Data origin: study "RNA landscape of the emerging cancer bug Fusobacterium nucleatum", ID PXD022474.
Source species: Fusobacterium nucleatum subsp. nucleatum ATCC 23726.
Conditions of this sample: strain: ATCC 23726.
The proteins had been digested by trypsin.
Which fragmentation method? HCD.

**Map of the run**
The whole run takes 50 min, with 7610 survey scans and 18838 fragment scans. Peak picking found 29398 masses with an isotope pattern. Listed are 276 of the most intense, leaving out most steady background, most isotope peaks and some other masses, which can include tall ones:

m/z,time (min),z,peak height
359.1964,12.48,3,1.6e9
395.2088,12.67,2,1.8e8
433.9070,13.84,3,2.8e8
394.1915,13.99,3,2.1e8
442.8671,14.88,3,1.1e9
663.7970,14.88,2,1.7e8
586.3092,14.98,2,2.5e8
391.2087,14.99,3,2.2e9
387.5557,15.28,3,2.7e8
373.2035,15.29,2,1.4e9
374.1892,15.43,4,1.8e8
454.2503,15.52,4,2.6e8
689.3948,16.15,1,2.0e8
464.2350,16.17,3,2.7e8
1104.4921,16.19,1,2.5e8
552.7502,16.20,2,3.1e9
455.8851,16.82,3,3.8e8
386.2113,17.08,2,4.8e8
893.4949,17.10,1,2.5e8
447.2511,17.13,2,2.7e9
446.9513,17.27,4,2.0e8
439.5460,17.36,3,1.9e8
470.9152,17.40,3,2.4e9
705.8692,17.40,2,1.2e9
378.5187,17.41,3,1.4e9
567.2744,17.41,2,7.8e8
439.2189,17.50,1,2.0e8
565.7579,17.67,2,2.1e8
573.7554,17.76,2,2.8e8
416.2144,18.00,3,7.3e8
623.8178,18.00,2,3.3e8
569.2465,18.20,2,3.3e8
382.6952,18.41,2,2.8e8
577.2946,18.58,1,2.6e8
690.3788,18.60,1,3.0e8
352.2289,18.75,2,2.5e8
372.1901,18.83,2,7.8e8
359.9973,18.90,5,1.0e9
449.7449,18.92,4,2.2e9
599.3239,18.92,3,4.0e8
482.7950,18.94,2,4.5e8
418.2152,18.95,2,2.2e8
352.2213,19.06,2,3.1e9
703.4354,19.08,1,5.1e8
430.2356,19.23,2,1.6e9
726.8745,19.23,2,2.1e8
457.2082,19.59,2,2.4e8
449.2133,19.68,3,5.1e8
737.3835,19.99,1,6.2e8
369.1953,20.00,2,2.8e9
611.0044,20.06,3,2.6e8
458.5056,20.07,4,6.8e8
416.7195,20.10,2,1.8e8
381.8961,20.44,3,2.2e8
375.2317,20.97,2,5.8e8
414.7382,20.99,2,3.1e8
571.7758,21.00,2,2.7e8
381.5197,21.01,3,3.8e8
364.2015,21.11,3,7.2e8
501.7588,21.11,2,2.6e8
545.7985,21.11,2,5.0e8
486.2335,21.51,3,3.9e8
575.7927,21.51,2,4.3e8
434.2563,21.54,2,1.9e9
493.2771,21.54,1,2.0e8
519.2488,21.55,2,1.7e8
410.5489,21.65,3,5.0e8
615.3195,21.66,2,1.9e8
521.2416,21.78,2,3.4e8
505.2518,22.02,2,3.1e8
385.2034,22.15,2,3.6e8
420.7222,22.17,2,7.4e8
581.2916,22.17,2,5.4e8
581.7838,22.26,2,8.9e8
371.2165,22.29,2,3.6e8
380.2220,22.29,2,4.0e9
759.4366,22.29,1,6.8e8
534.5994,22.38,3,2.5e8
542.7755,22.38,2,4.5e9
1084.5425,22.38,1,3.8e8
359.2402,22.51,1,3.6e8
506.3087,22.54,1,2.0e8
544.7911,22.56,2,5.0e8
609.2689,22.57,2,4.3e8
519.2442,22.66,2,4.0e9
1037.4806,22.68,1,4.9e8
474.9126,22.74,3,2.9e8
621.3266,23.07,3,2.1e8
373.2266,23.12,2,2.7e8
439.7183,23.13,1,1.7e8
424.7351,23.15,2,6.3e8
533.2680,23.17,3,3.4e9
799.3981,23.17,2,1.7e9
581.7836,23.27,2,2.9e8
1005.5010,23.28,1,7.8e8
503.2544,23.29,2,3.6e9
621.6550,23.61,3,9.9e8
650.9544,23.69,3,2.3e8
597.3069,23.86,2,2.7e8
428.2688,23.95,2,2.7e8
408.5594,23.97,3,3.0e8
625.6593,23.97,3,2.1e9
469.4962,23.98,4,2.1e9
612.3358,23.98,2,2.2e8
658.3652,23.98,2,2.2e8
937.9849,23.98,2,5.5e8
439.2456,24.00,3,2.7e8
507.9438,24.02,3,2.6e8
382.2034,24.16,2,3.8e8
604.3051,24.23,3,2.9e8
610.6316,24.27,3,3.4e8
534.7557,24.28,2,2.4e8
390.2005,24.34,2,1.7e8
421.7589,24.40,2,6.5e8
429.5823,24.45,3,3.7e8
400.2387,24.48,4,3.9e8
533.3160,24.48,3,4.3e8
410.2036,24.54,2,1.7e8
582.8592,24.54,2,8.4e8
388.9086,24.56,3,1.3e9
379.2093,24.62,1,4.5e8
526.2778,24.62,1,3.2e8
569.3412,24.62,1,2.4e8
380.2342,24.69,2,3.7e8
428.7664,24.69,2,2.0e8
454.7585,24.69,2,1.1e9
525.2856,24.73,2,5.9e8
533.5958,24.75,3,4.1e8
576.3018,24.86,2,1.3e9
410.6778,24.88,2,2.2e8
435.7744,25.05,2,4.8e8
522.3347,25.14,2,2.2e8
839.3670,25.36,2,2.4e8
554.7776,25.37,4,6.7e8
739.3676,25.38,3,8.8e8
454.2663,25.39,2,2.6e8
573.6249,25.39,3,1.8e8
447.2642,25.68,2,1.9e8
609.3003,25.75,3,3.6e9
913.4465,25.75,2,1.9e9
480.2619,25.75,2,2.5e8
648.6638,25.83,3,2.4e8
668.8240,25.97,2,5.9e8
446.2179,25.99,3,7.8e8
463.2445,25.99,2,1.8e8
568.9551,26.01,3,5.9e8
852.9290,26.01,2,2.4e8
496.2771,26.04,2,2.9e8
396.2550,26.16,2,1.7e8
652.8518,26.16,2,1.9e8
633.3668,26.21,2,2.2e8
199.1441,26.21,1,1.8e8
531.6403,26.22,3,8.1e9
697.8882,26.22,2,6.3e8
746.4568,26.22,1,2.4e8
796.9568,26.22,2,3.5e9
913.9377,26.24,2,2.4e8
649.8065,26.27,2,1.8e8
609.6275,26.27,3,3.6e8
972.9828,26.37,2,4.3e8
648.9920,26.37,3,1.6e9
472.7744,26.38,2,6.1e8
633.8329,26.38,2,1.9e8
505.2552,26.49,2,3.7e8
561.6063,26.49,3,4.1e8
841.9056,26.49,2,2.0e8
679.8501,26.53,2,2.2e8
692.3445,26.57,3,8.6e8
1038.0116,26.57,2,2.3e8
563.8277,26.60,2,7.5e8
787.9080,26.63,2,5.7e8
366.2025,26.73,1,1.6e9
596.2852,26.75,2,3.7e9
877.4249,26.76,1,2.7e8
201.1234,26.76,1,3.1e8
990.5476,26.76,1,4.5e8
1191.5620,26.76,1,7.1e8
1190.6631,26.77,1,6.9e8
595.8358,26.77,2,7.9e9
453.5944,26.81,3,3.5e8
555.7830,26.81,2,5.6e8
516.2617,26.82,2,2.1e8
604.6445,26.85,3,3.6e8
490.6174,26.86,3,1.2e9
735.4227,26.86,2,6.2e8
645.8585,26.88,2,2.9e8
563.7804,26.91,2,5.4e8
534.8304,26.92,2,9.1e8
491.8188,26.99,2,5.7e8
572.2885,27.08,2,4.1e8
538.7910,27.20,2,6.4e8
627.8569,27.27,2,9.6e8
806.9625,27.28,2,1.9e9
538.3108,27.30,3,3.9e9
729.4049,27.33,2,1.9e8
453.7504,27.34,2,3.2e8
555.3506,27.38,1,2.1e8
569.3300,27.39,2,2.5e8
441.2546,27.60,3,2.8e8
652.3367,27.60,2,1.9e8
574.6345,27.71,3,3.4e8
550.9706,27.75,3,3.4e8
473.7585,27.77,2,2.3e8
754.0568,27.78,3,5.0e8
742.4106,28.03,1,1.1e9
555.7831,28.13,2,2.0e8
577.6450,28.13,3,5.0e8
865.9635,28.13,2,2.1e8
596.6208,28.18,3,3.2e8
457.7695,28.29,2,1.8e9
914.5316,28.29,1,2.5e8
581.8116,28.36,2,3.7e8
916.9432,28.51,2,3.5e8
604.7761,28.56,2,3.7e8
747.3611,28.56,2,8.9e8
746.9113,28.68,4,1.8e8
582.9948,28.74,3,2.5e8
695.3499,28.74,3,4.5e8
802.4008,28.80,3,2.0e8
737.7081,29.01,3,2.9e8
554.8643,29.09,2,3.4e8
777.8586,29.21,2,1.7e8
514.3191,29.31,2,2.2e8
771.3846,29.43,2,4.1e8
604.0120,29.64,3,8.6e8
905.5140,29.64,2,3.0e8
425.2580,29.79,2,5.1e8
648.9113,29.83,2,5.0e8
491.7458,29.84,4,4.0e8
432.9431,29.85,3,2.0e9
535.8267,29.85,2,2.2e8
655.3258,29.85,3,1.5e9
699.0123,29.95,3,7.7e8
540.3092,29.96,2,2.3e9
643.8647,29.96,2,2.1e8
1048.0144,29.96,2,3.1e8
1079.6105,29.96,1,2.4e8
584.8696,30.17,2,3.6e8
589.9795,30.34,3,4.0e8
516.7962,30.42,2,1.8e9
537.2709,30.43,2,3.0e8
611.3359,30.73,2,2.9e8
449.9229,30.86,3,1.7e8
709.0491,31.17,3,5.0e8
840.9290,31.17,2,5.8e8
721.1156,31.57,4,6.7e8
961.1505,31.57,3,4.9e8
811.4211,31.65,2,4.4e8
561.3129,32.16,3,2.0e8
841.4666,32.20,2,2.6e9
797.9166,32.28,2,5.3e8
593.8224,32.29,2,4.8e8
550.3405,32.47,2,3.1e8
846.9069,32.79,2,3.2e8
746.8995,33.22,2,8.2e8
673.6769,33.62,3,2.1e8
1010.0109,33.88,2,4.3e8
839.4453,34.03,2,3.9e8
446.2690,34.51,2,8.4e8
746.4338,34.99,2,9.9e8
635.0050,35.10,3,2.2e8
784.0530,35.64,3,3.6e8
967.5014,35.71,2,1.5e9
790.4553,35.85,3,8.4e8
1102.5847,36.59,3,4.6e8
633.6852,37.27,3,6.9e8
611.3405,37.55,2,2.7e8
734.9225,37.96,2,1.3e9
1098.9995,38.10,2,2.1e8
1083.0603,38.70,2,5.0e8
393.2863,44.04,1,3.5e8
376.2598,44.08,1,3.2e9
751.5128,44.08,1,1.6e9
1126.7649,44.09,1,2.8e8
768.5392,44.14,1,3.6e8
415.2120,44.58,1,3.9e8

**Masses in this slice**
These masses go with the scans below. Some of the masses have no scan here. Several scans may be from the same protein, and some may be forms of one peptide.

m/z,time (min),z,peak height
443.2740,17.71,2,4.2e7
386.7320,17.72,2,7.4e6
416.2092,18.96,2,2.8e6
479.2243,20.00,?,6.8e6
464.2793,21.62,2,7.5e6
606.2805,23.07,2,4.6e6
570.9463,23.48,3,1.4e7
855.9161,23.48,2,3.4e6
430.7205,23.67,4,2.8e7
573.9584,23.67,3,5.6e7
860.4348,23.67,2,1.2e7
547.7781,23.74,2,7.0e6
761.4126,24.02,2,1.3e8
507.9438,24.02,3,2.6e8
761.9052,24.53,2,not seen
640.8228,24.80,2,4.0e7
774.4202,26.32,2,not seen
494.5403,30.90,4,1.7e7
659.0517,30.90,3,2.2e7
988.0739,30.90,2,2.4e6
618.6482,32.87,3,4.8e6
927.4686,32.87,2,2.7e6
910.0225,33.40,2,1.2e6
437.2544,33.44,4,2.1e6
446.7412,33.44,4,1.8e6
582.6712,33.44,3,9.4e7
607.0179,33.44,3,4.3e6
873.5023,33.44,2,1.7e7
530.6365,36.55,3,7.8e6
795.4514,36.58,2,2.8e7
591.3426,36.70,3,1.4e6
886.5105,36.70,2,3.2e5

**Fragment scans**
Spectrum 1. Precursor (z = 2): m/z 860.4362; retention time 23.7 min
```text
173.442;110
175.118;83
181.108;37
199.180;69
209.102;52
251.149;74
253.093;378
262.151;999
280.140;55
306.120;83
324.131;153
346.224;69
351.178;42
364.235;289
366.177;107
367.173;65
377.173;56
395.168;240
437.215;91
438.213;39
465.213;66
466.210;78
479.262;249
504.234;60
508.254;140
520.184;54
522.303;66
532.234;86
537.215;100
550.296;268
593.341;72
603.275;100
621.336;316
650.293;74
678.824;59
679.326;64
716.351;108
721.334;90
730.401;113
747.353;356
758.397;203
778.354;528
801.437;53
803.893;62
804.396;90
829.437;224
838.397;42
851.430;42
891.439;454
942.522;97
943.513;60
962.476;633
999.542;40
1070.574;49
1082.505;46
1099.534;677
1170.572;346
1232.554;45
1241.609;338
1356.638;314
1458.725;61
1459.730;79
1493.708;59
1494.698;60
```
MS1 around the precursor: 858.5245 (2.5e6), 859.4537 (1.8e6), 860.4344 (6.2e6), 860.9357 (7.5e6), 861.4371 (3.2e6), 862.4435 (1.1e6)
Peak labels: 175.118 y1+ | 181.108 int AH-CO | 199.180 a2+ | 209.102 int AH | 251.149 int LH | 253.093 int HD | 262.151 y2+ | 280.140 int AAH | 324.131 int HDA | 346.224 b3-H2O+ | 351.178 int AAHA | 364.235 b3+ | 366.177 int LHD | 377.173 y3+ | 395.168 int HDAA | 437.215 y8-H2O++ | 479.262 b4+ | 520.184 y4-NH3+ | 522.303 a5+ | 537.215 y4+ | 550.296 b5+ | 593.341 a6+ | 621.336 b6+ | 650.293 y5+ | 678.824 y13++ | 679.326 y13++ M+1 | 721.334 y6+ | 730.401 a7+ | 747.353 y14++ | 758.397 b7+ | 778.354 y7+ | 801.437 a8+ | 803.893 y15++ | 804.396 y15++ M+1 | 829.437 b8+ | 851.430 precursor-H2O++ | 891.439 y8+ | 942.522 b9+ | 962.476 y9+ | 999.542 b10+ | 1070.574 b11+ | 1082.505 y10-NH3+ | 1099.534 y10+ | 1170.572 y11+ | 1241.609 y12+ | 1356.638 y13+ | 1458.725 b14+ | 1459.730 b14+ M+1 | 1493.708 y14+ | 1494.698 y14+ M+1
What it could be: {"ILHDAAHAIGAIC[Carbamidomethyl]DSR": 0.99}

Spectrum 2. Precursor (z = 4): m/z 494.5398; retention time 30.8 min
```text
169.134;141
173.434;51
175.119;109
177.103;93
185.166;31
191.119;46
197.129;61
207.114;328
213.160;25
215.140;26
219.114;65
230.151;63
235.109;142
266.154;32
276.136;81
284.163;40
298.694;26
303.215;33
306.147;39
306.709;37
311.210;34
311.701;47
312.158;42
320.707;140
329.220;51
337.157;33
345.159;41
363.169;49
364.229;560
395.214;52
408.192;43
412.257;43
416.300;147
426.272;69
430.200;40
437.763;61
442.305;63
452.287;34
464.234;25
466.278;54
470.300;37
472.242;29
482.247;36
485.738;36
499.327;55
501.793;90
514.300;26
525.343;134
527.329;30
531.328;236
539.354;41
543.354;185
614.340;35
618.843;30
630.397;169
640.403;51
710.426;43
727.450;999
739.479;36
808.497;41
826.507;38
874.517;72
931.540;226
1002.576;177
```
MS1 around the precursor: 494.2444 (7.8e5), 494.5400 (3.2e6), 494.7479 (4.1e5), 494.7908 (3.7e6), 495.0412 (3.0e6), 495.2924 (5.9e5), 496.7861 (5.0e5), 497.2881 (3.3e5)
Peak labels: 169.134 int PV-CO | 175.119 y1+ | 185.166 int VI-CO | 191.119 int FA-CO | 197.129 int PV | 207.114 int SF-CO | 213.160 int VI | 215.140 int IT | 219.114 int FA | 230.151 b2+ | 235.109 int SF | 276.136 int FAG | 284.163 int PVS | 303.215 y2+ | 306.147 int SFA | 311.210 b3-H2O+ | 311.701 b6-H2O++ | 312.158 int PVD | 320.707 b6++ | 329.220 b3+ | 363.169 int SFAG | 364.229 y6++ | 416.300 y3+ | 437.763 y7++ | 442.305 b4+ | 466.278 y8++ | 501.793 y9++ | 514.300 y4-NH3+ | 525.343 b5-H2O+ | 531.328 y4+ | 543.354 b5+ | 618.843 y11++ | 630.397 y5+ | 640.403 b6+ | 710.426 y6-NH3+ | 727.450 y6+ | 739.479 b7+ | 808.497 b8-H2O+ | 826.507 b8+ | 874.517 y7+ | 931.540 y8+ | 1002.576 y9+
What it could be: {"TKVITPVSFAGFPVDLKR": 0.99}

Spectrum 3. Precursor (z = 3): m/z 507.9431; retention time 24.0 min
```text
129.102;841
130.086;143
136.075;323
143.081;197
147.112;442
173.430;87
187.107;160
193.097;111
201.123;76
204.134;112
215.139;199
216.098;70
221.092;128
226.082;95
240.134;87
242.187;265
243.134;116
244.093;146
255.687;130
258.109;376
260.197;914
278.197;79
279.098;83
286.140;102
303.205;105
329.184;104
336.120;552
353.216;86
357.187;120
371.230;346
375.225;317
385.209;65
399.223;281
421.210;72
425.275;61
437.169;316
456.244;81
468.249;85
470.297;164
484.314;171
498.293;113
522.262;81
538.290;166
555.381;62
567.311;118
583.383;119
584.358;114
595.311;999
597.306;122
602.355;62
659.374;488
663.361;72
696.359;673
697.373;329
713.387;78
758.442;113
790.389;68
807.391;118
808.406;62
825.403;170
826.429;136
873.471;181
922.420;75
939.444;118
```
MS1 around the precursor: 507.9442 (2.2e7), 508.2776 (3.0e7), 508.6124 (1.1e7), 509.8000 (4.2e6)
Peak labels: 129.102 y1-H2O+ | 130.086 y1-NH3+ | 136.075 immonium Y | 147.112 y1+ | 193.097 int GY-CO | 215.139 int EI-CO | 216.098 int NE-CO | 221.092 int GY | 226.082 int NE-H2O | 242.187 b2+ | 243.134 int EI | 244.093 int NE | 260.197 y2+ | 279.098 int YD | 336.120 int GYD | 353.216 b3-H2O+ | 371.230 b3+ | 375.225 y3+ | 437.169 int TGYD | 456.244 int EIVN | 470.297 int KEIV | 484.314 b4+ | 538.290 y4+ | 583.383 b5+ | 595.311 y5+ | 696.359 y6+ | 807.391 y7-H2O+ | 825.403 y7+ | 922.420 y8-NH3+ | 939.444 y8+
What it could be: {"IKEIVNETGYDIK": 0.99}

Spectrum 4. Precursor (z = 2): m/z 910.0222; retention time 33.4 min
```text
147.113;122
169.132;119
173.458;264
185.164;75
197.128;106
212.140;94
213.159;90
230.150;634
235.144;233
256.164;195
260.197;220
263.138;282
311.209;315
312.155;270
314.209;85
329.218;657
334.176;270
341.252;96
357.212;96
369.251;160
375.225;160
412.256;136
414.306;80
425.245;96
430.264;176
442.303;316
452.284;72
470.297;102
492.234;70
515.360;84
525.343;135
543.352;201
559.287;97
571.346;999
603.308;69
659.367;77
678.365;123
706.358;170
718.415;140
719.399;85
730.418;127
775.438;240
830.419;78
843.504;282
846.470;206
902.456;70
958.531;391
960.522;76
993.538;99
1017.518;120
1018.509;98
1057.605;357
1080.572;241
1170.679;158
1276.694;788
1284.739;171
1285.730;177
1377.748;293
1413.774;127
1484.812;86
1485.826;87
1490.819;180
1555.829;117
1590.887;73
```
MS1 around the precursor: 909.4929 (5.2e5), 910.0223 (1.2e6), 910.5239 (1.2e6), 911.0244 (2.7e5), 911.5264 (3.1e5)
Compared with scan 2, the neutral mass is about 156.10 Da lighter. Shared peaks include that scan's b2+, b3+, b4+ and b5+. Moved by the same mass: scan 2's y2+ to 147.113 (y1+ here), y3+ to 260.197 (y2+ here), y4+ to 375.225 (y3+ here), y6+ to 571.346 (y5+ here), y7+ to 718.415 (y6+ here).
Peak labels: 147.113 y1+ | 169.132 int PV-CO | 185.164 int VI-CO | 197.128 int PV | 212.140 b2-H2O+ | 213.159 int VI | 230.150 b2+ | 260.197 y2+ | 311.209 b3-H2O+ | 312.155 int PVD | 314.209 int VIT | 329.218 b3+ | 334.176 int VSF | 357.212 y3-H2O+ | 375.225 y3+ | 414.306 a4+ | 442.303 b4+ | 525.343 b5-H2O+ | 543.352 b5+ | 559.287 int PVSFAG | 571.346 y5+ | 718.415 y6+ | 775.438 y7+ | 846.470 y8+ | 993.538 y9+ | 1080.572 y10+ | 1276.694 y12+ | 1377.748 y13+ | 1490.819 y14+
What it could be: {"TKVITPVSFAGFPVDLK": 0.99}

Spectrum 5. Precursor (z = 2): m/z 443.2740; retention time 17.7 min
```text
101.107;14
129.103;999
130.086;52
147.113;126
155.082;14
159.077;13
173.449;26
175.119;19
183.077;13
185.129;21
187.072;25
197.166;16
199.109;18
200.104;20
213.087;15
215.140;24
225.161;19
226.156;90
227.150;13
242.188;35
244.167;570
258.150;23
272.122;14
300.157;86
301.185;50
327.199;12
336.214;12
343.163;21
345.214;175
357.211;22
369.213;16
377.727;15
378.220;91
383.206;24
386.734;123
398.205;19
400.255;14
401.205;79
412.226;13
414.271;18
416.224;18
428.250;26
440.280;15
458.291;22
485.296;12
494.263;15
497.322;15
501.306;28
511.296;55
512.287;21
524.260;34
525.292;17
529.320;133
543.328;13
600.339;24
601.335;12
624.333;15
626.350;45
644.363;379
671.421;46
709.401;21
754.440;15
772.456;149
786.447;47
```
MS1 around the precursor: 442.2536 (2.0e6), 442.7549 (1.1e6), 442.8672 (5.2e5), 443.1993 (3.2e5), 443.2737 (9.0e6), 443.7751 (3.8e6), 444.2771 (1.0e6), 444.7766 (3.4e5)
Peak labels: 101.107 immonium K | 129.103 y1-H2O+ | 130.086 y1-NH3+ | 147.113 y1+ | 159.077 int DA-CO | 185.129 int AI | 187.072 int DA | 199.109 int TP | 215.140 int IT | 225.161 b2-NH3+ | 226.156 y2-H2O+ | 242.188 b2+ | 244.167 y2+ | 300.157 int DAI | 327.199 y3-H2O+ | 345.214 y3+ | 357.211 b3+ | 377.727 y7-H2O++ | 378.220 y7-NH3++ | 386.734 y7++ | 400.255 a4+ | 401.205 int DAIT | 428.250 b4+ | 440.280 y4-H2O+ | 458.291 y4+ | 626.350 y6-H2O+ | 644.363 y6+ | 754.440 y7-H2O+ | 772.456 y7+
What it could be: {"IKDAITPK": 0.99}

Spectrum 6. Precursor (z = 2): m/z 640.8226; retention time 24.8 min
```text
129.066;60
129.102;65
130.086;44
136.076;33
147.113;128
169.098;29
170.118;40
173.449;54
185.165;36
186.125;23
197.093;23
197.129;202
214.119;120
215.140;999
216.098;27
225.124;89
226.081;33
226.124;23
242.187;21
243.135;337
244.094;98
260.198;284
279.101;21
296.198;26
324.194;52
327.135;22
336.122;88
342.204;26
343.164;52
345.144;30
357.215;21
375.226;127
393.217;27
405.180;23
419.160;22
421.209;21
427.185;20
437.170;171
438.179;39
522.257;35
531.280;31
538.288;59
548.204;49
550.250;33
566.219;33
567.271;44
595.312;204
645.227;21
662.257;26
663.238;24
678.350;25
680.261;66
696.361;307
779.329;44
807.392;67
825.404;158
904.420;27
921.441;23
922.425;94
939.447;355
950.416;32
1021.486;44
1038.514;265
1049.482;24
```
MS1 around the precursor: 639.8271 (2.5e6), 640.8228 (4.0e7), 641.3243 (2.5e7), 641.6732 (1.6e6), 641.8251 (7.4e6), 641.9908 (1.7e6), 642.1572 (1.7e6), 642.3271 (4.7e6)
Relative to scan 3, the neutral mass is about 241.18 Da lighter. The peaks in common include that scan's y1+, y2+, y3+, y4+, y5+, y6+, y7+ and y8+. Moved by the same mass: scan 3's b4+ to 243.135 (b2+ here), b5+ to 342.204 (b3+ here).
Peak labels: 129.102 y1-H2O+ | 130.086 y1-NH3+ | 136.076 immonium Y | 147.113 y1+ | 186.125 int VN-CO | 214.119 int VN | 215.140 a2+ | 216.098 int NE-CO | 225.124 b2-H2O+ | 226.081 int NE-H2O | 242.187 y2-H2O+ | 243.135 b2+ | 244.094 int NE | 260.198 y2+ | 279.101 int YD | 324.194 b3-H2O+ | 327.135 int NET-H2O | 336.122 int GYD | 342.204 b3+ | 343.164 int VNE | 345.144 int NET | 357.215 y3-H2O+ | 375.226 y3+ | 437.170 int TGYD | 538.288 y4+ | 595.312 y5+ | 678.350 y6-H2O+ | 696.361 y6+ | 807.392 y7-H2O+ | 825.404 y7+ | 921.441 y8-H2O+ | 922.425 y8-NH3+ | 939.447 y8+ | 1021.486 y9-NH3+ | 1038.514 y9+
What it could be: {"EIVNETGYDIK": 0.99}

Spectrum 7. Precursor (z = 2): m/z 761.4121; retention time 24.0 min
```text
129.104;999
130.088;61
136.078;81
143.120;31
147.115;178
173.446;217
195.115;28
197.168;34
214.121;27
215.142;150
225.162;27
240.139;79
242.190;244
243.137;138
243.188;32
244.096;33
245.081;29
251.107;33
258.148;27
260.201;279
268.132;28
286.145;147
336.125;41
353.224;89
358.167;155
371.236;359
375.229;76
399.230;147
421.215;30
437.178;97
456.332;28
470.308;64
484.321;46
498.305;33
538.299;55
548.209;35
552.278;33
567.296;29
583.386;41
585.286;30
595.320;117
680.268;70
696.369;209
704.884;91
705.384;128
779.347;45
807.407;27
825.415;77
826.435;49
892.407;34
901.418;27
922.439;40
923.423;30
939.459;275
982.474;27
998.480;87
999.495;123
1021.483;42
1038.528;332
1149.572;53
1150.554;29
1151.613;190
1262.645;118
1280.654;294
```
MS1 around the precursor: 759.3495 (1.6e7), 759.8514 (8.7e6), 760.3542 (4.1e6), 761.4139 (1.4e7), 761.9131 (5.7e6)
The same neutral mass as scan 3, in a different charge state and at about the same time. The peaks in common include that scan's y1+, y2+, y3+, y4+, y5+, y6+, y7+ and y8+.
Peak labels: 129.104 y1-H2O+ | 130.088 y1-NH3+ | 136.078 immonium Y | 147.115 y1+ | 214.121 int VN | 215.142 int EI-CO | 225.162 b2-NH3+ | 240.139 int KE-H2O | 242.190 b2+ | 243.137 int EI | 244.096 int NE | 258.148 int KE | 260.201 y2+ | 336.125 int GYD | 353.224 b3-H2O+ | 371.236 b3+ | 375.229 y3+ | 470.308 int KEIV | 484.321 b4+ | 538.299 y4+ | 583.386 b5+ | 595.320 y5+ | 696.369 y6+ | 704.884 y12++ | 705.384 y12++ M+1 | 807.407 y7-H2O+ | 825.415 y7+ | 922.439 y8-NH3+ | 939.459 y8+ | 1038.528 y9+ | 1151.613 y10+ | 1262.645 b11+ | 1280.654 y11+
What it could be: {"IKEIVNETGYDIK": 0.99}

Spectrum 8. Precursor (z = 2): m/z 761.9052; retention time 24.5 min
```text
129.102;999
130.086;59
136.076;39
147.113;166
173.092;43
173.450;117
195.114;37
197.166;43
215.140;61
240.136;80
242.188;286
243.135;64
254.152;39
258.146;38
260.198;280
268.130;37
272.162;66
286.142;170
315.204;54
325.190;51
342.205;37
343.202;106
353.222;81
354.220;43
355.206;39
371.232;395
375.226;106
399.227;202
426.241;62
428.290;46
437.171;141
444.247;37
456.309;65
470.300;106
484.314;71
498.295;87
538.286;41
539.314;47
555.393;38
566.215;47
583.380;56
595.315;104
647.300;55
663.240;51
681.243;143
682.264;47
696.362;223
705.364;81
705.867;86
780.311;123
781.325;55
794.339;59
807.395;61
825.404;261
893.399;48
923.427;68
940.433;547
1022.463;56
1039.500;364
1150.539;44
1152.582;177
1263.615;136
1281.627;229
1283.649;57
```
Compared with scan 7, the neutral mass is about 0.99 Da heavier. The peaks in common include scan 7's b5+, y1+, y2+, y3+, y4+, y5+, y6+ and y7+. Shifted by that mass: scan 7's b11+ to 1263.615, y8+ to 940.433, y9+ to 1039.500, y10+ to 1152.582, y11+ to 1281.627.
Peak labels: 129.102 y1-H2O+ | 130.086 y1-NH3+ | 136.076 immonium Y | 147.113 y1+ | 215.140 int EI-CO | 240.136 int KE-H2O | 242.188 b2+ | 243.135 int EI | 258.146 int KE | 260.198 y2+ | 342.205 int EIV | 353.222 b3-H2O+ | 371.232 b3+ | 375.226 y3+ | 437.171 int TGYD | 470.300 int KEIV | 484.314 b4+ | 538.286 y4+ | 555.393 a5+ | 583.380 b5+ | 595.315 y5+ | 696.362 y6+ | 705.364 y12++ | 705.867 y12++ M+1 | 807.395 y7-H2O+ | 825.404 y7+ | 940.433 y8+ | 1022.463 y9-NH3+ | 1039.500 y9+ | 1152.582 y10+ | 1263.615 b11+ | 1281.627 y11+
What it could be: {"IKEIVN[Deamidated]ETGYDIK": 0.99}

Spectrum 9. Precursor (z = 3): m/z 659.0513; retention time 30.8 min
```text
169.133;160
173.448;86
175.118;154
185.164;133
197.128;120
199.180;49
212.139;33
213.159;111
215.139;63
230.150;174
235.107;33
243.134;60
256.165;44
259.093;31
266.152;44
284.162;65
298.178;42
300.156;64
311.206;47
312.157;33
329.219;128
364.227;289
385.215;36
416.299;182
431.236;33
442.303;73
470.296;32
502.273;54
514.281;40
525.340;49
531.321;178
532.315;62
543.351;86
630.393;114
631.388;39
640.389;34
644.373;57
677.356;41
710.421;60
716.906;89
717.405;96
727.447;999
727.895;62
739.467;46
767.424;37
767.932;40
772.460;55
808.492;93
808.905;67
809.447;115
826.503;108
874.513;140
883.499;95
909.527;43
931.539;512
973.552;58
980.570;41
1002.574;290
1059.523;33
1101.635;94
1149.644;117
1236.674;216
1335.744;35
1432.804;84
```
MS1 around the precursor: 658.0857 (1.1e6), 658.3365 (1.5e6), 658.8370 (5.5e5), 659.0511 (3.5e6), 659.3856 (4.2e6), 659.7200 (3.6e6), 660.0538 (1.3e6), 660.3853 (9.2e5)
Same neutral mass as scan 2, at another charge and at about the same time. Shared peaks include that scan's y3+, y4+, y5+, y6+, y6++, y7+, y8+ and y9+.
Peak labels: 169.133 int PV-CO | 175.118 y1+ | 185.164 int VI-CO | 197.128 int PV | 212.139 b2-H2O+ | 213.159 int VI | 215.139 int IT | 230.150 b2+ | 235.107 int SF | 266.152 int PVS-H2O | 284.162 int PVS | 298.178 int TPV | 311.206 b3-H2O+ | 312.157 int PVD | 329.219 b3+ | 364.227 y6++ | 416.299 y3+ | 442.303 b4+ | 525.340 b5-H2O+ | 531.321 y4+ | 543.351 b5+ | 630.393 y5+ | 710.421 y6-NH3+ | 716.906 y13++ | 717.405 y13++ M+1 | 727.447 y6+ | 739.467 b7+ | 767.424 y14++ | 767.932 y14++ M+1 | 808.492 b8-H2O+ | 826.503 b8+ | 874.513 y7+ | 931.539 y8+ | 1002.574 y9+ | 1101.635 b11+ | 1149.644 y10+ | 1236.674 y11+ | 1335.744 y12+ | 1432.804 y13+
What it could be: {"TKVITPVSFAGFPVDLKR": 0.99}

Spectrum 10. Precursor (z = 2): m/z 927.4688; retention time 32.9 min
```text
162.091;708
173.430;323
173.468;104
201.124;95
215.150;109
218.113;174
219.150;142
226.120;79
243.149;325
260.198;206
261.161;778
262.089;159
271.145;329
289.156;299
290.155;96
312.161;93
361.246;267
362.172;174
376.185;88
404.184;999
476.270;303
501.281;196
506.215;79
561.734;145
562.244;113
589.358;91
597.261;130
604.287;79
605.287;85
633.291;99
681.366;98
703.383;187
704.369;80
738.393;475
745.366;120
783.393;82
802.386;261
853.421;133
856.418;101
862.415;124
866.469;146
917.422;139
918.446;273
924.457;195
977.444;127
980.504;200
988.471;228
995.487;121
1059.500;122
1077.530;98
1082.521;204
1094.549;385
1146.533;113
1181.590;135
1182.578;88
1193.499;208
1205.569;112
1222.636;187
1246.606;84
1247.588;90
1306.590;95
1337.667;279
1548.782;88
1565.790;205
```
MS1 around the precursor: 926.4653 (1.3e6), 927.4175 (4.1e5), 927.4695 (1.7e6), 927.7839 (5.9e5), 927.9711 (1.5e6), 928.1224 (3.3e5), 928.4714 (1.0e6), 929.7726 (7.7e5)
Peak labels: 162.091 a1+ | 260.198 y2+ | 261.161 a2+ | 271.145 b2-H2O+ | 289.156 b2+ | 361.246 y3+ | 376.185 a3+ | 404.184 b3+ | 476.270 y4+ | 589.358 y5+ | 633.291 b10++ | 783.393 y13++ | 856.418 b7-H2O+ | 866.469 y7+ | 918.446 precursor-H2O++ | 980.504 y8+ | 988.471 b8+ | 1077.530 y9-NH3+ | 1094.549 y9+ | 1222.636 y10+ | 1247.588 b10-H2O+ | 1337.667 y11+ | 1548.782 y13-NH3+ | 1565.790 y13+
What it could be: {"[Acetyl]-FVDIDKNNYNIDTIK": 0.85}

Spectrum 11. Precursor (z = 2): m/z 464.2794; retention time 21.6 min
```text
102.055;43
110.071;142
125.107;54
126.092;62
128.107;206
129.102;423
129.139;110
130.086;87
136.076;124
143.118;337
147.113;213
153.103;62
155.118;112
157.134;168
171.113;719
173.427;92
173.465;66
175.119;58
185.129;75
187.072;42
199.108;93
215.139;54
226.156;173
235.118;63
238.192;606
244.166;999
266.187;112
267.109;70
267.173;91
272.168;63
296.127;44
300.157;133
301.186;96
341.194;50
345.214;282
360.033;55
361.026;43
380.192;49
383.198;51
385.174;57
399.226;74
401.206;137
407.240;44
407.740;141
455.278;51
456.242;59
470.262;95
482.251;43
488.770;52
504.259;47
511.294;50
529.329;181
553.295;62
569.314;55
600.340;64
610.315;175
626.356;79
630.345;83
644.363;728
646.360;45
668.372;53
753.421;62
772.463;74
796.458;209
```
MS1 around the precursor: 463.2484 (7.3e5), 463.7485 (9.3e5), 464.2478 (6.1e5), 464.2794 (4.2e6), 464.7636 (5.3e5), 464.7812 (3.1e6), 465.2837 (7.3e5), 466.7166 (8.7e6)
Compared with scan 5, this peptide measures about 42.01 Da heavier. Recurring here: that scan's y1+, y2+, y3+, y6+ and y7+. Shifted by that mass: scan 5's b3+ to 399.226, b4+ to 470.262.
Peak labels: 128.107 a1+ | 129.102 y1-H2O+ | 130.086 y1-NH3+ | 147.113 y1+ | 226.156 y2-H2O+ | 244.166 y2+ | 266.187 b2-H2O+ | 267.173 b2-NH3+ | 300.157 int DAI | 345.214 y3+ | 399.226 b3+ | 401.206 int DAIT | 455.278 precursor-H2O++ | 470.262 b4+ | 626.356 y6-H2O+ | 644.363 y6+ | 772.463 y7+
What it could be: {"[Acetyl]-IKDAITPK": 0.85}

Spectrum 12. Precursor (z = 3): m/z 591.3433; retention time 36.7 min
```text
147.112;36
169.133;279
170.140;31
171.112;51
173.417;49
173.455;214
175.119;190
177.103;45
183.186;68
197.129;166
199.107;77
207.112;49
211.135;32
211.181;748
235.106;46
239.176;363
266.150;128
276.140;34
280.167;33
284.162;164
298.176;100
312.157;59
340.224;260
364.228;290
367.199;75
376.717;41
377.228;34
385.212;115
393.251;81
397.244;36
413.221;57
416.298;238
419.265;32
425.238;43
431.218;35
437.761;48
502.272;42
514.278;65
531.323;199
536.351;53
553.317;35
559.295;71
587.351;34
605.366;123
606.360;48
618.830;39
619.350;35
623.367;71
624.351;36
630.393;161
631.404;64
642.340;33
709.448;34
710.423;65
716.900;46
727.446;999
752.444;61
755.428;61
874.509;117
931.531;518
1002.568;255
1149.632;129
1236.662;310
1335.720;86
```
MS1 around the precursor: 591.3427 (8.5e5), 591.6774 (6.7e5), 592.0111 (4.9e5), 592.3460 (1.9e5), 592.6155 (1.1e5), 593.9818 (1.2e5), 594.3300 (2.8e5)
Relative to scan 2, this peptide measures about 203.12 Da lighter. The peaks in common include that scan's y5+, y6+, y6++, y7+, y7++, y8+, y9+ and y11++. Shifted by that mass: scan 2's b4+ to 239.176 (b2+ here), b5+ to 340.224 (b3+ here), b7+ to 536.351 (b5+ here).
Peak labels: 169.133 int PV-CO | 171.112 int TP-CO | 175.119 y1+ | 197.129 int PV | 199.107 int TP | 207.112 int SF-CO | 211.181 a2+ | 235.106 int SF | 239.176 b2+ | 266.150 int PVS-H2O | 280.167 int TPV-H2O | 284.162 int PVS | 298.176 int TPV | 312.157 int PVD | 340.224 b3+ | 364.228 y6++ | 416.298 y3+ | 419.265 b4-H2O+ | 425.238 int PVDL | 437.761 y7++ | 531.323 y4+ | 536.351 b5+ | 605.366 b6-H2O+ | 618.830 y11++ | 623.367 b6+ | 630.393 y5+ | 709.448 y6-H2O+ | 710.423 y6-NH3+ | 716.900 y13++ | 727.446 y6+ | 752.444 b7-H2O+ | 874.509 y7+ | 931.531 y8+ | 1002.568 y9+ | 1149.632 y10+ | 1236.662 y11+ | 1335.720 y12+
What it could be: {"[Delta:H(2)C(2)]-VITPVSFAGFPVDLKR": 0.90}

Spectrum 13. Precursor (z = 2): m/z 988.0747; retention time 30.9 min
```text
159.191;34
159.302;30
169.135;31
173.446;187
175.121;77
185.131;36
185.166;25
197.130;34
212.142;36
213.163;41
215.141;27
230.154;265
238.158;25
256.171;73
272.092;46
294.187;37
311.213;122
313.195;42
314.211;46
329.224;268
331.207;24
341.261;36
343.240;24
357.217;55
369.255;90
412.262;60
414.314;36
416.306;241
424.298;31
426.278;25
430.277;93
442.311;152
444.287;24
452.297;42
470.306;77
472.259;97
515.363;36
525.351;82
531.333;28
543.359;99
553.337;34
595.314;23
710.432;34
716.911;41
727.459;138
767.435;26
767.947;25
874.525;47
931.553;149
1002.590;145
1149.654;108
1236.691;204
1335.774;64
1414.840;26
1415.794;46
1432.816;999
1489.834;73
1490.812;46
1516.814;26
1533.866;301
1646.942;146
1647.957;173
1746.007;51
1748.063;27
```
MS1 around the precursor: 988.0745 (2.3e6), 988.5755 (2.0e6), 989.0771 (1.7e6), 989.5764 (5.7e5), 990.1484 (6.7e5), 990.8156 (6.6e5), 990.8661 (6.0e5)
The same neutral mass as scan 9, at another charge and at about the same time. Shared peaks include scan 9's y7+, y8+, y9+, y10+, y11+, y13+, y13++ and y14++.
Peak labels: 169.135 int PV-CO | 175.121 y1+ | 185.166 int VI-CO | 197.130 int PV | 212.142 b2-H2O+ | 213.163 int VI | 215.141 int IT | 230.154 b2+ | 311.213 b3-H2O+ | 314.211 int VIT | 329.224 b3+ | 341.261 int KVI | 357.217 int DLK | 414.314 a4+ | 416.306 y3+ | 424.298 b4-H2O+ | 442.311 b4+ | 515.363 a5+ | 525.351 b5-H2O+ | 531.333 y4+ | 543.359 b5+ | 710.432 y6-NH3+ | 716.911 y13++ | 727.459 y6+ | 767.435 y14++ | 874.525 y7+ | 931.553 y8+ | 1002.590 y9+ | 1149.654 y10+ | 1236.691 y11+ | 1335.774 y12+ | 1415.794 y13-NH3+ | 1432.816 y13+ | 1533.866 y14+ | 1646.942 y15+ | 1647.957 y15+ M+1 | 1746.007 y16+
What it could be: {"TKVITPVSFAGFPVDLKR": 0.99}

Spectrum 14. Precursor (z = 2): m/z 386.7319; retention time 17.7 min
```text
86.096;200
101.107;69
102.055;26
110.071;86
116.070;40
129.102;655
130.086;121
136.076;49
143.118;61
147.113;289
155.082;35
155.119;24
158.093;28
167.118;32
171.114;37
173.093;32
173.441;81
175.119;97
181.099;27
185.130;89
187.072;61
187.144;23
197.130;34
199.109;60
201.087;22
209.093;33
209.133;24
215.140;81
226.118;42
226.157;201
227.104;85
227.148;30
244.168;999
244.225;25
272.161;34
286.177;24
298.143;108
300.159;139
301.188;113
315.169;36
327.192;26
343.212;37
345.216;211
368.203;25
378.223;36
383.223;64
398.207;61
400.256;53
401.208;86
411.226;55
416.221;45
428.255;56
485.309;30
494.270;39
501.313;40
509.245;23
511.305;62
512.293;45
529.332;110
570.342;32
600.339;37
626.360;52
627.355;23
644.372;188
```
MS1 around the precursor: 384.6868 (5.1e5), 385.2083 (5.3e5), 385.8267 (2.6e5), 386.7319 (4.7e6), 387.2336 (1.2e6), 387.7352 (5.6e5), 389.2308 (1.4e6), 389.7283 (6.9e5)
Relative to scan 5, the neutral mass is about 113.08 Da lighter. The two peak together, so the shorter may have broken off the longer in the ion source. Shared peaks include scan 5's y1+, y2+, y3+ and y6+. Moved by the same mass: that scan's b4+ to 315.169 (b3+ here).
Peak labels: 86.096 immonium L/I | 101.107 a1+ | 129.102 y1-H2O+ | 130.086 y1-NH3+ | 147.113 y1+ | 171.114 int TP-CO | 181.099 int TP-H2O | 185.130 int AI | 187.072 int DA | 187.144 int IT-CO | 197.130 int IT-H2O | 199.109 int TP | 215.140 int IT | 226.118 b2-H2O+ | 226.157 y2-H2O+ | 227.104 b2-NH3+ | 244.168 y2+ | 286.177 int AIT | 298.143 b3-NH3+ | 300.159 int DAI | 315.169 b3+ | 345.216 y3+ | 378.223 precursor-NH3++ | 400.256 a4+ | 401.208 int DAIT | 411.226 b4-NH3+ | 428.255 b4+ | 529.332 y5+ | 626.360 b6+ | 644.372 y6+
What it could be: {"KDAITPK": 0.99}

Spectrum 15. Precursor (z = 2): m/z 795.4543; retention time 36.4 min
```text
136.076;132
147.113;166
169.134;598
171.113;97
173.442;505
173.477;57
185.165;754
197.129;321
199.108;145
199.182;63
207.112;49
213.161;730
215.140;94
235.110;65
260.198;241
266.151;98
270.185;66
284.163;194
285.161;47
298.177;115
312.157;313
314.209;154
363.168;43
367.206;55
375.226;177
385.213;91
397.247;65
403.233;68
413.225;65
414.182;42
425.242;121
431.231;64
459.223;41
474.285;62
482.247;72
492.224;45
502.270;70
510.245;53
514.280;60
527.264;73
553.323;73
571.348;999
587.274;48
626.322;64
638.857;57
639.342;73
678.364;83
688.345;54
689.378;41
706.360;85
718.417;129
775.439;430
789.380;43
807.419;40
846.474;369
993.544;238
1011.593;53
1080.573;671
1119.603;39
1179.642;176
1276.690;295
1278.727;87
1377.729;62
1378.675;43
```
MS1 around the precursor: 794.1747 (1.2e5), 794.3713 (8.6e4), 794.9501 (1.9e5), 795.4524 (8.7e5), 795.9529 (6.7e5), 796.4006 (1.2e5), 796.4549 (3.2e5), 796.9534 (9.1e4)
Compared with scan 4, the neutral mass is about 229.14 Da lighter. The peaks in common include scan 4's y3+, y5+, y6+, y7+, y8+, y9+, y10+ and y12+. Moved by the same mass: scan 4's b4+ to 213.161 (b2+ here), b5+ to 314.209 (b3+ here).
Peak labels: 147.113 y1+ | 169.134 int PV-CO | 171.113 int TP-CO | 185.165 a2+ | 197.129 int PV | 199.108 int TP | 207.112 int SF-CO | 213.161 b2+ | 215.140 int IT | 235.110 int SF | 260.198 y2+ | 266.151 int PVS-H2O | 284.163 int PVS | 298.177 int TPV | 312.157 int PVD | 314.209 b3+ | 363.168 int SFAG | 375.226 y3+ | 385.213 int TPVS | 425.242 int PVDL | 431.231 int PVSF | 459.223 int FPVD | 502.270 int PVSFA | 571.348 y5+ | 638.857 y12++ | 689.378 y13++ | 718.417 y6+ | 775.439 y7+ | 846.474 y8+ | 993.544 y9+ | 1080.573 y10+ | 1179.642 y11+ | 1276.690 y12+
What it could be: {"VITPVSFAGFPVDLK": 0.99}

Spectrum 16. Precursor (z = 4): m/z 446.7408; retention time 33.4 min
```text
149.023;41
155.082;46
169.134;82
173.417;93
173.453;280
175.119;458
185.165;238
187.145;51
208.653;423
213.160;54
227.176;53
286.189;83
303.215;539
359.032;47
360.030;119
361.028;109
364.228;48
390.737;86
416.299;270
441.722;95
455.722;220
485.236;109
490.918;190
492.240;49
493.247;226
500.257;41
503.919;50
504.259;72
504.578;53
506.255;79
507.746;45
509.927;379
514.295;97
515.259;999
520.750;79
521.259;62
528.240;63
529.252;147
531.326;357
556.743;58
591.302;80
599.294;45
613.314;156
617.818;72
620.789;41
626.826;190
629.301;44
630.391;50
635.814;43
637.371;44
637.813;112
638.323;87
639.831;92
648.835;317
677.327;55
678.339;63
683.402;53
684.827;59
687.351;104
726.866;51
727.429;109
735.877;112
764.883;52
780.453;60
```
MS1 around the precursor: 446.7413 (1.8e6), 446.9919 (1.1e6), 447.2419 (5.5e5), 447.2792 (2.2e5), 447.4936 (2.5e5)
Peak labels: none made
What it could be: no peptide assigned

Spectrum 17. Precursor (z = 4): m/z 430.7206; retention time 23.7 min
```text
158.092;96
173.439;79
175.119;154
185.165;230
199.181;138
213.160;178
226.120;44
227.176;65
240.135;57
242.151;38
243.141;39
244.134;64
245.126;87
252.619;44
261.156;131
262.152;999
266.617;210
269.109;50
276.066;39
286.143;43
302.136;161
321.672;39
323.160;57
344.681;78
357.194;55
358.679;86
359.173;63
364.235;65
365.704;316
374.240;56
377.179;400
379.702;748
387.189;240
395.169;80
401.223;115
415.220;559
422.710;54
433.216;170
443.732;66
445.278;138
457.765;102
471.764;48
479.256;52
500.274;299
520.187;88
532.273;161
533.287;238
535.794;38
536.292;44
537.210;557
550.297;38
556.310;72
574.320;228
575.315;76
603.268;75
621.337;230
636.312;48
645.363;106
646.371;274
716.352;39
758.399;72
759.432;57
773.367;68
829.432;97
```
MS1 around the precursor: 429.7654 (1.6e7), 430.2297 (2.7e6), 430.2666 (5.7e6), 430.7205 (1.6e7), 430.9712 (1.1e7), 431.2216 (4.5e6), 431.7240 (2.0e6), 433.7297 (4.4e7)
Same neutral mass as scan 1, at another charge and at about the same time. The peaks in common include scan 1's b5+, b6+, b7+, b8+, y1+, y2+, y3+ and y4+.
Peak labels: 158.092 y1-NH3+ | 175.119 y1+ | 199.181 a2+ | 227.176 b2+ | 240.135 b4++ | 242.151 int AIG | 245.126 y2-NH3+ | 262.152 y2+ | 269.109 y4++ | 276.066 int C[Carbamidomethyl]D | 364.235 b3+ | 377.179 y3+ | 379.702 b7++ | 395.169 int HDAA | 415.220 b8++ | 471.764 b9++ | 500.274 b10++ | 520.187 y4-NH3+ | 535.794 b11++ | 536.292 b11++ M+1 | 537.210 y4+ | 550.297 b5+ | 621.337 b6+ | 758.399 b7+ | 829.432 b8+
What it could be: {"ILHDAAHAIGAIC[Carbamidomethyl]DSR": 0.99}

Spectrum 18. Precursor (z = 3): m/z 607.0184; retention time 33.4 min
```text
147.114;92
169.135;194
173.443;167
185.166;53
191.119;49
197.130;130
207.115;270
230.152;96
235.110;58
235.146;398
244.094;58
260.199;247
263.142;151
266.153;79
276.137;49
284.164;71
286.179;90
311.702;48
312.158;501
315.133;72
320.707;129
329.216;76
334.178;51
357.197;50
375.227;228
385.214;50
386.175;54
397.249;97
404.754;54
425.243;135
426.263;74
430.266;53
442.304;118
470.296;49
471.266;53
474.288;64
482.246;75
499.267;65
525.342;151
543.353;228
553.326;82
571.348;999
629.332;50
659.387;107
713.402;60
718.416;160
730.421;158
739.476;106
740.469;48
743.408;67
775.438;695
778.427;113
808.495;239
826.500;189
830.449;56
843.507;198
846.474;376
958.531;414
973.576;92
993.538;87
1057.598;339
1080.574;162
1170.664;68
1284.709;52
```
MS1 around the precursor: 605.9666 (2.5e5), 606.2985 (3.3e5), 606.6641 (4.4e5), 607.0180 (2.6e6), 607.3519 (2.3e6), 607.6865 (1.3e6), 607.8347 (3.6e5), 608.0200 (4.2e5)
Same neutral mass as scan 4, in a different charge state and at about the same time. The peaks in common include that scan's y2+, y3+, y5+, y6+, y7+, y8+, y9+ and y10+.
Peak labels: 147.114 y1+ | 169.135 int PV-CO | 197.130 int PV | 207.115 int SF-CO | 230.152 b2+ | 235.110 int SF | 260.199 y2+ | 266.153 int PVS-H2O | 276.137 int FAG | 284.164 int PVS | 286.179 y5++ | 311.702 b6-H2O++ | 312.158 int PVD | 320.707 b6++ | 329.216 b3+ | 334.178 int VSF | 375.227 y3+ | 404.754 b8-H2O++ | 425.243 int PVDL | 442.304 b4+ | 474.288 y4+ | 525.342 b5-H2O+ | 543.353 b5+ | 571.348 y5+ | 718.416 y6+ | 739.476 b7+ | 775.438 y7+ | 808.495 b8-H2O+ | 826.500 b8+ | 846.474 y8+ | 973.576 b9+ | 993.538 y9+ | 1080.574 y10+
What it could be: {"TKVITPVSFAGFPVDLK": 0.99}

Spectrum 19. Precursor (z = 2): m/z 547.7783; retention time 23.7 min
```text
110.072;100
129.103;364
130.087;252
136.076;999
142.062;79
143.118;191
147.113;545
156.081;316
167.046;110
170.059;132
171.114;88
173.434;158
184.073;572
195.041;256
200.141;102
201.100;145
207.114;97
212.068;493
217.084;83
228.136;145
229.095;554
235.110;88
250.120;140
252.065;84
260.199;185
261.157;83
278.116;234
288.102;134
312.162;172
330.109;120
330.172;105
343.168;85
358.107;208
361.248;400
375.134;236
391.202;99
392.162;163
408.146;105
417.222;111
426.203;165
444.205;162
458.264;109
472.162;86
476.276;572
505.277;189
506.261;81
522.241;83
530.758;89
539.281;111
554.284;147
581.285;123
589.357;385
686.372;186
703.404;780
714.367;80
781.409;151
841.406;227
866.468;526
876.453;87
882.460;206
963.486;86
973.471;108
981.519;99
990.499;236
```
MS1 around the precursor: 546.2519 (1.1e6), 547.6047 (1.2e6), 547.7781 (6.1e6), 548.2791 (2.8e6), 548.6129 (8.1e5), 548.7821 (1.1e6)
Against scan 10, the neutral mass is about 759.38 Da lighter. The peaks in common include scan 10's y2+, y3+, y4+, y5+ and y7+. Shifted by that mass: scan 10's b8+ to 229.095 (b2+ here).
Peak labels: 129.103 y1-H2O+ | 130.087 y1-NH3+ | 136.076 immonium Y | 147.113 y1+ | 200.141 int NI-CO | 201.100 a2+ | 212.068 b2-NH3+ | 217.084 int DT | 228.136 int NI | 229.095 b2+ | 250.120 int NY-CO | 260.199 y2+ | 278.116 int NY | 361.248 y3+ | 375.134 b3-NH3+ | 391.202 int YNI | 392.162 b3+ | 458.264 y4-H2O+ | 476.276 y4+ | 589.357 y5+ | 686.372 y6-NH3+ | 703.404 y6+ | 866.468 y7+ | 963.486 y8-NH3+
What it could be: {"NNYNIDTIK": 0.99}

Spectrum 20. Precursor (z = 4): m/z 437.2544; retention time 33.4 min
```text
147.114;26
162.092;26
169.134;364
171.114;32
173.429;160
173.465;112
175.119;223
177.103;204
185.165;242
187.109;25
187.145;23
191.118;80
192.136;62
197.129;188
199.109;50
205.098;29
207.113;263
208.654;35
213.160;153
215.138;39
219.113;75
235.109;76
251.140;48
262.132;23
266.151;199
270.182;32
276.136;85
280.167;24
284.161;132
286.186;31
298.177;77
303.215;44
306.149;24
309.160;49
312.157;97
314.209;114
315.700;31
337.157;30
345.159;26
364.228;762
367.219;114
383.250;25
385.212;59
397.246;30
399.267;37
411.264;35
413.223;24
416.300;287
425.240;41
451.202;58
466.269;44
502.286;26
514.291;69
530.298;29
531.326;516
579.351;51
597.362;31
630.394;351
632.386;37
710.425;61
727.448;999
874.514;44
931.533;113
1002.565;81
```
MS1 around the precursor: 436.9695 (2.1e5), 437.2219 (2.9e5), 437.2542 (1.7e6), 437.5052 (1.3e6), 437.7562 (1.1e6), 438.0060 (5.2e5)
Compared with scan 12, this peptide measures about 26.02 Da lighter. Recurring here: scan 12's y3+, y4+, y5+, y6+, y6++, y7+, y8+ and y9+. Shifted by that mass: that scan's b2+ to 213.160, b3+ to 314.209, b6+ to 597.362.
Peak labels: 169.134 int PV-CO | 171.114 int TP-CO | 175.119 y1+ | 177.103 int GF-CO | 185.165 a2+ | 187.109 int VS | 187.145 int IT-CO | 191.118 int FA-CO | 197.129 int PV | 199.109 int TP | 205.098 int GF | 207.113 int SF-CO | 208.654 y3++ | 213.160 b2+ | 215.138 int IT | 219.113 int FA | 235.109 int SF | 266.151 int PVS-H2O | 276.136 int FAG | 280.167 int TPV-H2O | 284.161 int PVS | 286.186 y2-NH3+ | 298.177 int TPV | 303.215 y2+ | 312.157 int PVD | 314.209 b3+ | 315.700 y5++ | 364.228 y6++ | 385.212 int TPVS | 399.267 y3-NH3+ | 411.264 b4+ | 416.300 y3+ | 425.240 int PVDL | 466.269 y8++ | 531.326 y4+ | 579.351 b6-H2O+ | 597.362 b6+ | 630.394 y5+ | 710.425 y6-NH3+ | 727.448 y6+ | 874.514 y7+ | 931.533 y8+ | 1002.565 y9+
What it could be: {"VITPVSFAGFPVDLKR": 0.99}

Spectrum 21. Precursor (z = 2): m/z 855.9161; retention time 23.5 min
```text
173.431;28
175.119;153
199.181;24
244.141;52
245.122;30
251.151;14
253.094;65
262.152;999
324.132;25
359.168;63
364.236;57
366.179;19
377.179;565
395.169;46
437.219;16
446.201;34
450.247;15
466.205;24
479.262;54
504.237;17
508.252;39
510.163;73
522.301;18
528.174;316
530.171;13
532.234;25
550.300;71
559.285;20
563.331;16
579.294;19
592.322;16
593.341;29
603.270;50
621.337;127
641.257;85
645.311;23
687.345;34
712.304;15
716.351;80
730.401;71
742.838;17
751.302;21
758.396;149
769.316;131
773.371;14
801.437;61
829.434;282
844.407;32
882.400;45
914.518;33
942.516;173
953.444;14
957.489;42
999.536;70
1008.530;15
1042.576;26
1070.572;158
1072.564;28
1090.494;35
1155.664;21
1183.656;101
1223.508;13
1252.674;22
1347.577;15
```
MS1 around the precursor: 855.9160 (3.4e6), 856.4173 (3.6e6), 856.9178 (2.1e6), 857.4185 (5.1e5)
Against scan 17, the neutral mass is about 9.04 Da lighter. Shared peaks include that scan's b3+, b5+, b6+, b7+, b8+, y1+, y2+ and y3+. Moved by the same mass: that scan's y4+ to 528.174.
Peak labels: 175.119 y1+ | 199.181 a2+ | 244.141 y2-H2O+ | 245.122 y2-NH3+ | 251.151 int LH | 253.094 int HD | 262.152 y2+ | 324.132 int HDA | 359.168 y3-H2O+ | 364.236 b3+ | 366.179 int LHD | 377.179 y3+ | 395.169 int HDAA | 437.219 int LHDA | 479.262 b4+ | 510.163 y4-H2O+ | 522.301 a5+ | 528.174 y4+ | 550.300 b5+ | 593.341 a6+ | 621.337 b6+ | 641.257 y5+ | 730.401 a7+ | 742.838 y14++ | 751.302 y7-H2O+ | 758.396 b7+ | 769.316 y7+ | 801.437 a8+ | 829.434 b8+ | 882.400 y8+ | 914.518 a9+ | 942.516 b9+ | 953.444 y9+ | 999.536 b10+ | 1042.576 a11+ | 1070.572 b11+ | 1090.494 y10+ | 1155.664 a12+ | 1183.656 b12+
What it could be: {"ILHDAAHAIGAIC[Trioxidation]DSR": 0.90}

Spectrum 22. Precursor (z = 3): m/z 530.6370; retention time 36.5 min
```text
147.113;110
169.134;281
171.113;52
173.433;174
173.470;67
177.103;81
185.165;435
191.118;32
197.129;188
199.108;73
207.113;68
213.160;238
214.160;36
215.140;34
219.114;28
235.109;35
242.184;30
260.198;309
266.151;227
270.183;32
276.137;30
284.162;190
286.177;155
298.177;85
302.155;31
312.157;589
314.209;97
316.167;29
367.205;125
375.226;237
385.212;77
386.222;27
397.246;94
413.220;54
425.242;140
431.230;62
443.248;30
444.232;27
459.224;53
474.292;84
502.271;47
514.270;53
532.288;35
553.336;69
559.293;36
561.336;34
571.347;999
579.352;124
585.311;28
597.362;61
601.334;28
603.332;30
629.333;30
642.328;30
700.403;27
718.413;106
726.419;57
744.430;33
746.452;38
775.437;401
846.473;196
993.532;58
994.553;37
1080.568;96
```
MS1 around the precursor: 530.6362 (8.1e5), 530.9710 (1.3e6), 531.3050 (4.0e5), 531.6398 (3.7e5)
Same neutral mass as scan 15, at another charge and at about the same time. Shared peaks include that scan's y2+, y3+, y5+, y6+, y7+, y8+, y9+ and y10+.
Peak labels: 147.113 y1+ | 169.134 int PV-CO | 171.113 int TP-CO | 185.165 a2+ | 191.118 int FA-CO | 197.129 int PV | 199.108 int TP | 207.113 int SF-CO | 213.160 b2+ | 215.140 int IT | 219.114 int FA | 235.109 int SF | 260.198 y2+ | 266.151 int PVS-H2O | 276.137 int FAG | 284.162 int PVS | 286.177 y5++ | 298.177 int TPV | 312.157 int PVD | 314.209 b3+ | 375.226 y3+ | 425.242 int PVDL | 431.230 int PVSF | 459.224 int FPVD | 474.292 y4+ | 553.336 y5-H2O+ | 571.347 y5+ | 579.352 b6-H2O+ | 597.362 b6+ | 700.403 y6-H2O+ | 718.413 y6+ | 726.419 b7-H2O+ | 744.430 b7+ | 775.437 y7+ | 846.473 y8+ | 993.532 y9+ | 1080.568 y10+
What it could be: {"VITPVSFAGFPVDLK": 0.99}

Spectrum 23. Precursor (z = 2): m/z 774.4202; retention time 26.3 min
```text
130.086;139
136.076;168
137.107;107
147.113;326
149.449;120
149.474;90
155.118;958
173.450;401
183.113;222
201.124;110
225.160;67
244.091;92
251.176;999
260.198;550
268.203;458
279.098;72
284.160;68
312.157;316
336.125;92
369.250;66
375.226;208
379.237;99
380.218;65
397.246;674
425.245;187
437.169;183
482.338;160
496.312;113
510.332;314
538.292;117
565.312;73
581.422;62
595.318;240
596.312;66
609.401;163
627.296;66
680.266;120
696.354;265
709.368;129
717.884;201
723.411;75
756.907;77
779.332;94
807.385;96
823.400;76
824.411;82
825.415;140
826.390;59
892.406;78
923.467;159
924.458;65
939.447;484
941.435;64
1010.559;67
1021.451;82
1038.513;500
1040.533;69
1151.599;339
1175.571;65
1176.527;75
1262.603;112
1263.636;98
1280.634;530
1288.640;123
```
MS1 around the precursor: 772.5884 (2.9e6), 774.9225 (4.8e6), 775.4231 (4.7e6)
Against scan 7, this peptide measures about 26.02 Da heavier. Shared peaks include scan 7's y4+, y5+, y6+, y7+, y8+, y9+, y10+ and y11+. Shifted by that mass: that scan's b2+ to 268.203, b3+ to 397.246, b4+ to 510.332, b5+ to 609.401, b11+ to 1288.640.
Peak labels: 130.086 y1-NH3+ | 136.076 immonium Y | 147.113 y1+ | 251.176 b2-NH3+ | 260.198 y2+ | 268.203 b2+ | 279.098 int YD | 369.250 a3+ | 375.226 y3+ | 379.237 b3-H2O+ | 380.218 b3-NH3+ | 397.246 b3+ | 437.169 int TGYD | 482.338 a4+ | 510.332 b4+ | 538.292 y4+ | 595.318 y5+ | 609.401 b5+ | 696.354 y6+ | 807.385 y7-H2O+ | 825.415 y7+ | 939.447 y8+ | 1010.559 b9+ | 1038.513 y9+ | 1151.599 y10+ | 1280.634 y11+ | 1288.640 b11+
What it could be: {"[Delta:H(2)C(2)]-IKEIVNETGYDIK": 0.85}

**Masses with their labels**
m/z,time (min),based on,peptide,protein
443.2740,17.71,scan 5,IKDAITPK,pseC
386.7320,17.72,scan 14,KDAITPK,pseC
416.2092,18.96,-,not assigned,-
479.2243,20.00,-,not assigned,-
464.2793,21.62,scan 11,[Acetyl]-IKDAITPK,pseC
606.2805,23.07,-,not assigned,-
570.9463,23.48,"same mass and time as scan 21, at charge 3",ILHDAAHAIGAIC[Trioxidation]DSR,pseC
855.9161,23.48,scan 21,ILHDAAHAIGAIC[Trioxidation]DSR,pseC
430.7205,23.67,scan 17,ILHDAAHAIGAIC[Carbamidomethyl]DSR,pseC
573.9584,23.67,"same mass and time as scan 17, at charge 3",ILHDAAHAIGAIC[Carbamidomethyl]DSR,pseC
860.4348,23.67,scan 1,ILHDAAHAIGAIC[Carbamidomethyl]DSR,pseC
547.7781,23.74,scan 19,NNYNIDTIK,pseC
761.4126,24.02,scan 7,IKEIVNETGYDIK,pseC
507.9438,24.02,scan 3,IKEIVNETGYDIK,pseC
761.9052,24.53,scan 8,IKEIVN[Deamidated]ETGYDIK,pseC
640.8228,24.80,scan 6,EIVNETGYDIK,pseC
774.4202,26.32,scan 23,[Delta:H(2)C(2)]-IKEIVNETGYDIK,pseC
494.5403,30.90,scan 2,TKVITPVSFAGFPVDLKR,pseC
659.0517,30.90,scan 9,TKVITPVSFAGFPVDLKR,pseC
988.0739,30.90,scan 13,TKVITPVSFAGFPVDLKR,pseC
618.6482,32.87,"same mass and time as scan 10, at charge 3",[Acetyl]-FVDIDKNNYNIDTIK,pseC
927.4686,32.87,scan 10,[Acetyl]-FVDIDKNNYNIDTIK,pseC
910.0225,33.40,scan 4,TKVITPVSFAGFPVDLK,pseC
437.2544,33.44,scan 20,VITPVSFAGFPVDLKR,pseC
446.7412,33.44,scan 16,not assigned,-
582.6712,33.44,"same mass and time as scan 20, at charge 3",VITPVSFAGFPVDLKR,pseC
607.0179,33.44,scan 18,TKVITPVSFAGFPVDLK,pseC
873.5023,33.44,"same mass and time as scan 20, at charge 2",VITPVSFAGFPVDLKR,pseC
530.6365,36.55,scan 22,VITPVSFAGFPVDLK,pseC
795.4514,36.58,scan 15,VITPVSFAGFPVDLK,pseC
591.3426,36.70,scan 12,[Delta:H(2)C(2)]-VITPVSFAGFPVDLKR,pseC
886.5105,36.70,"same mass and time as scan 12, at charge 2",[Delta:H(2)C(2)]-VITPVSFAGFPVDLKR,pseC

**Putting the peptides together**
- Scans 1, 2, 3, 4, 5, 6, 7, 8, 9, 10, 11, 12, 13, 14, 15, 17, 18, 19, 20, 21, 22 and 23: 11 peptides of UDP-4-keto-6-deoxy-N-acetylglucosamine 4-aminotransferase (pseC, D5RFF7). These scans cover residues 98-167 of its 400 residues.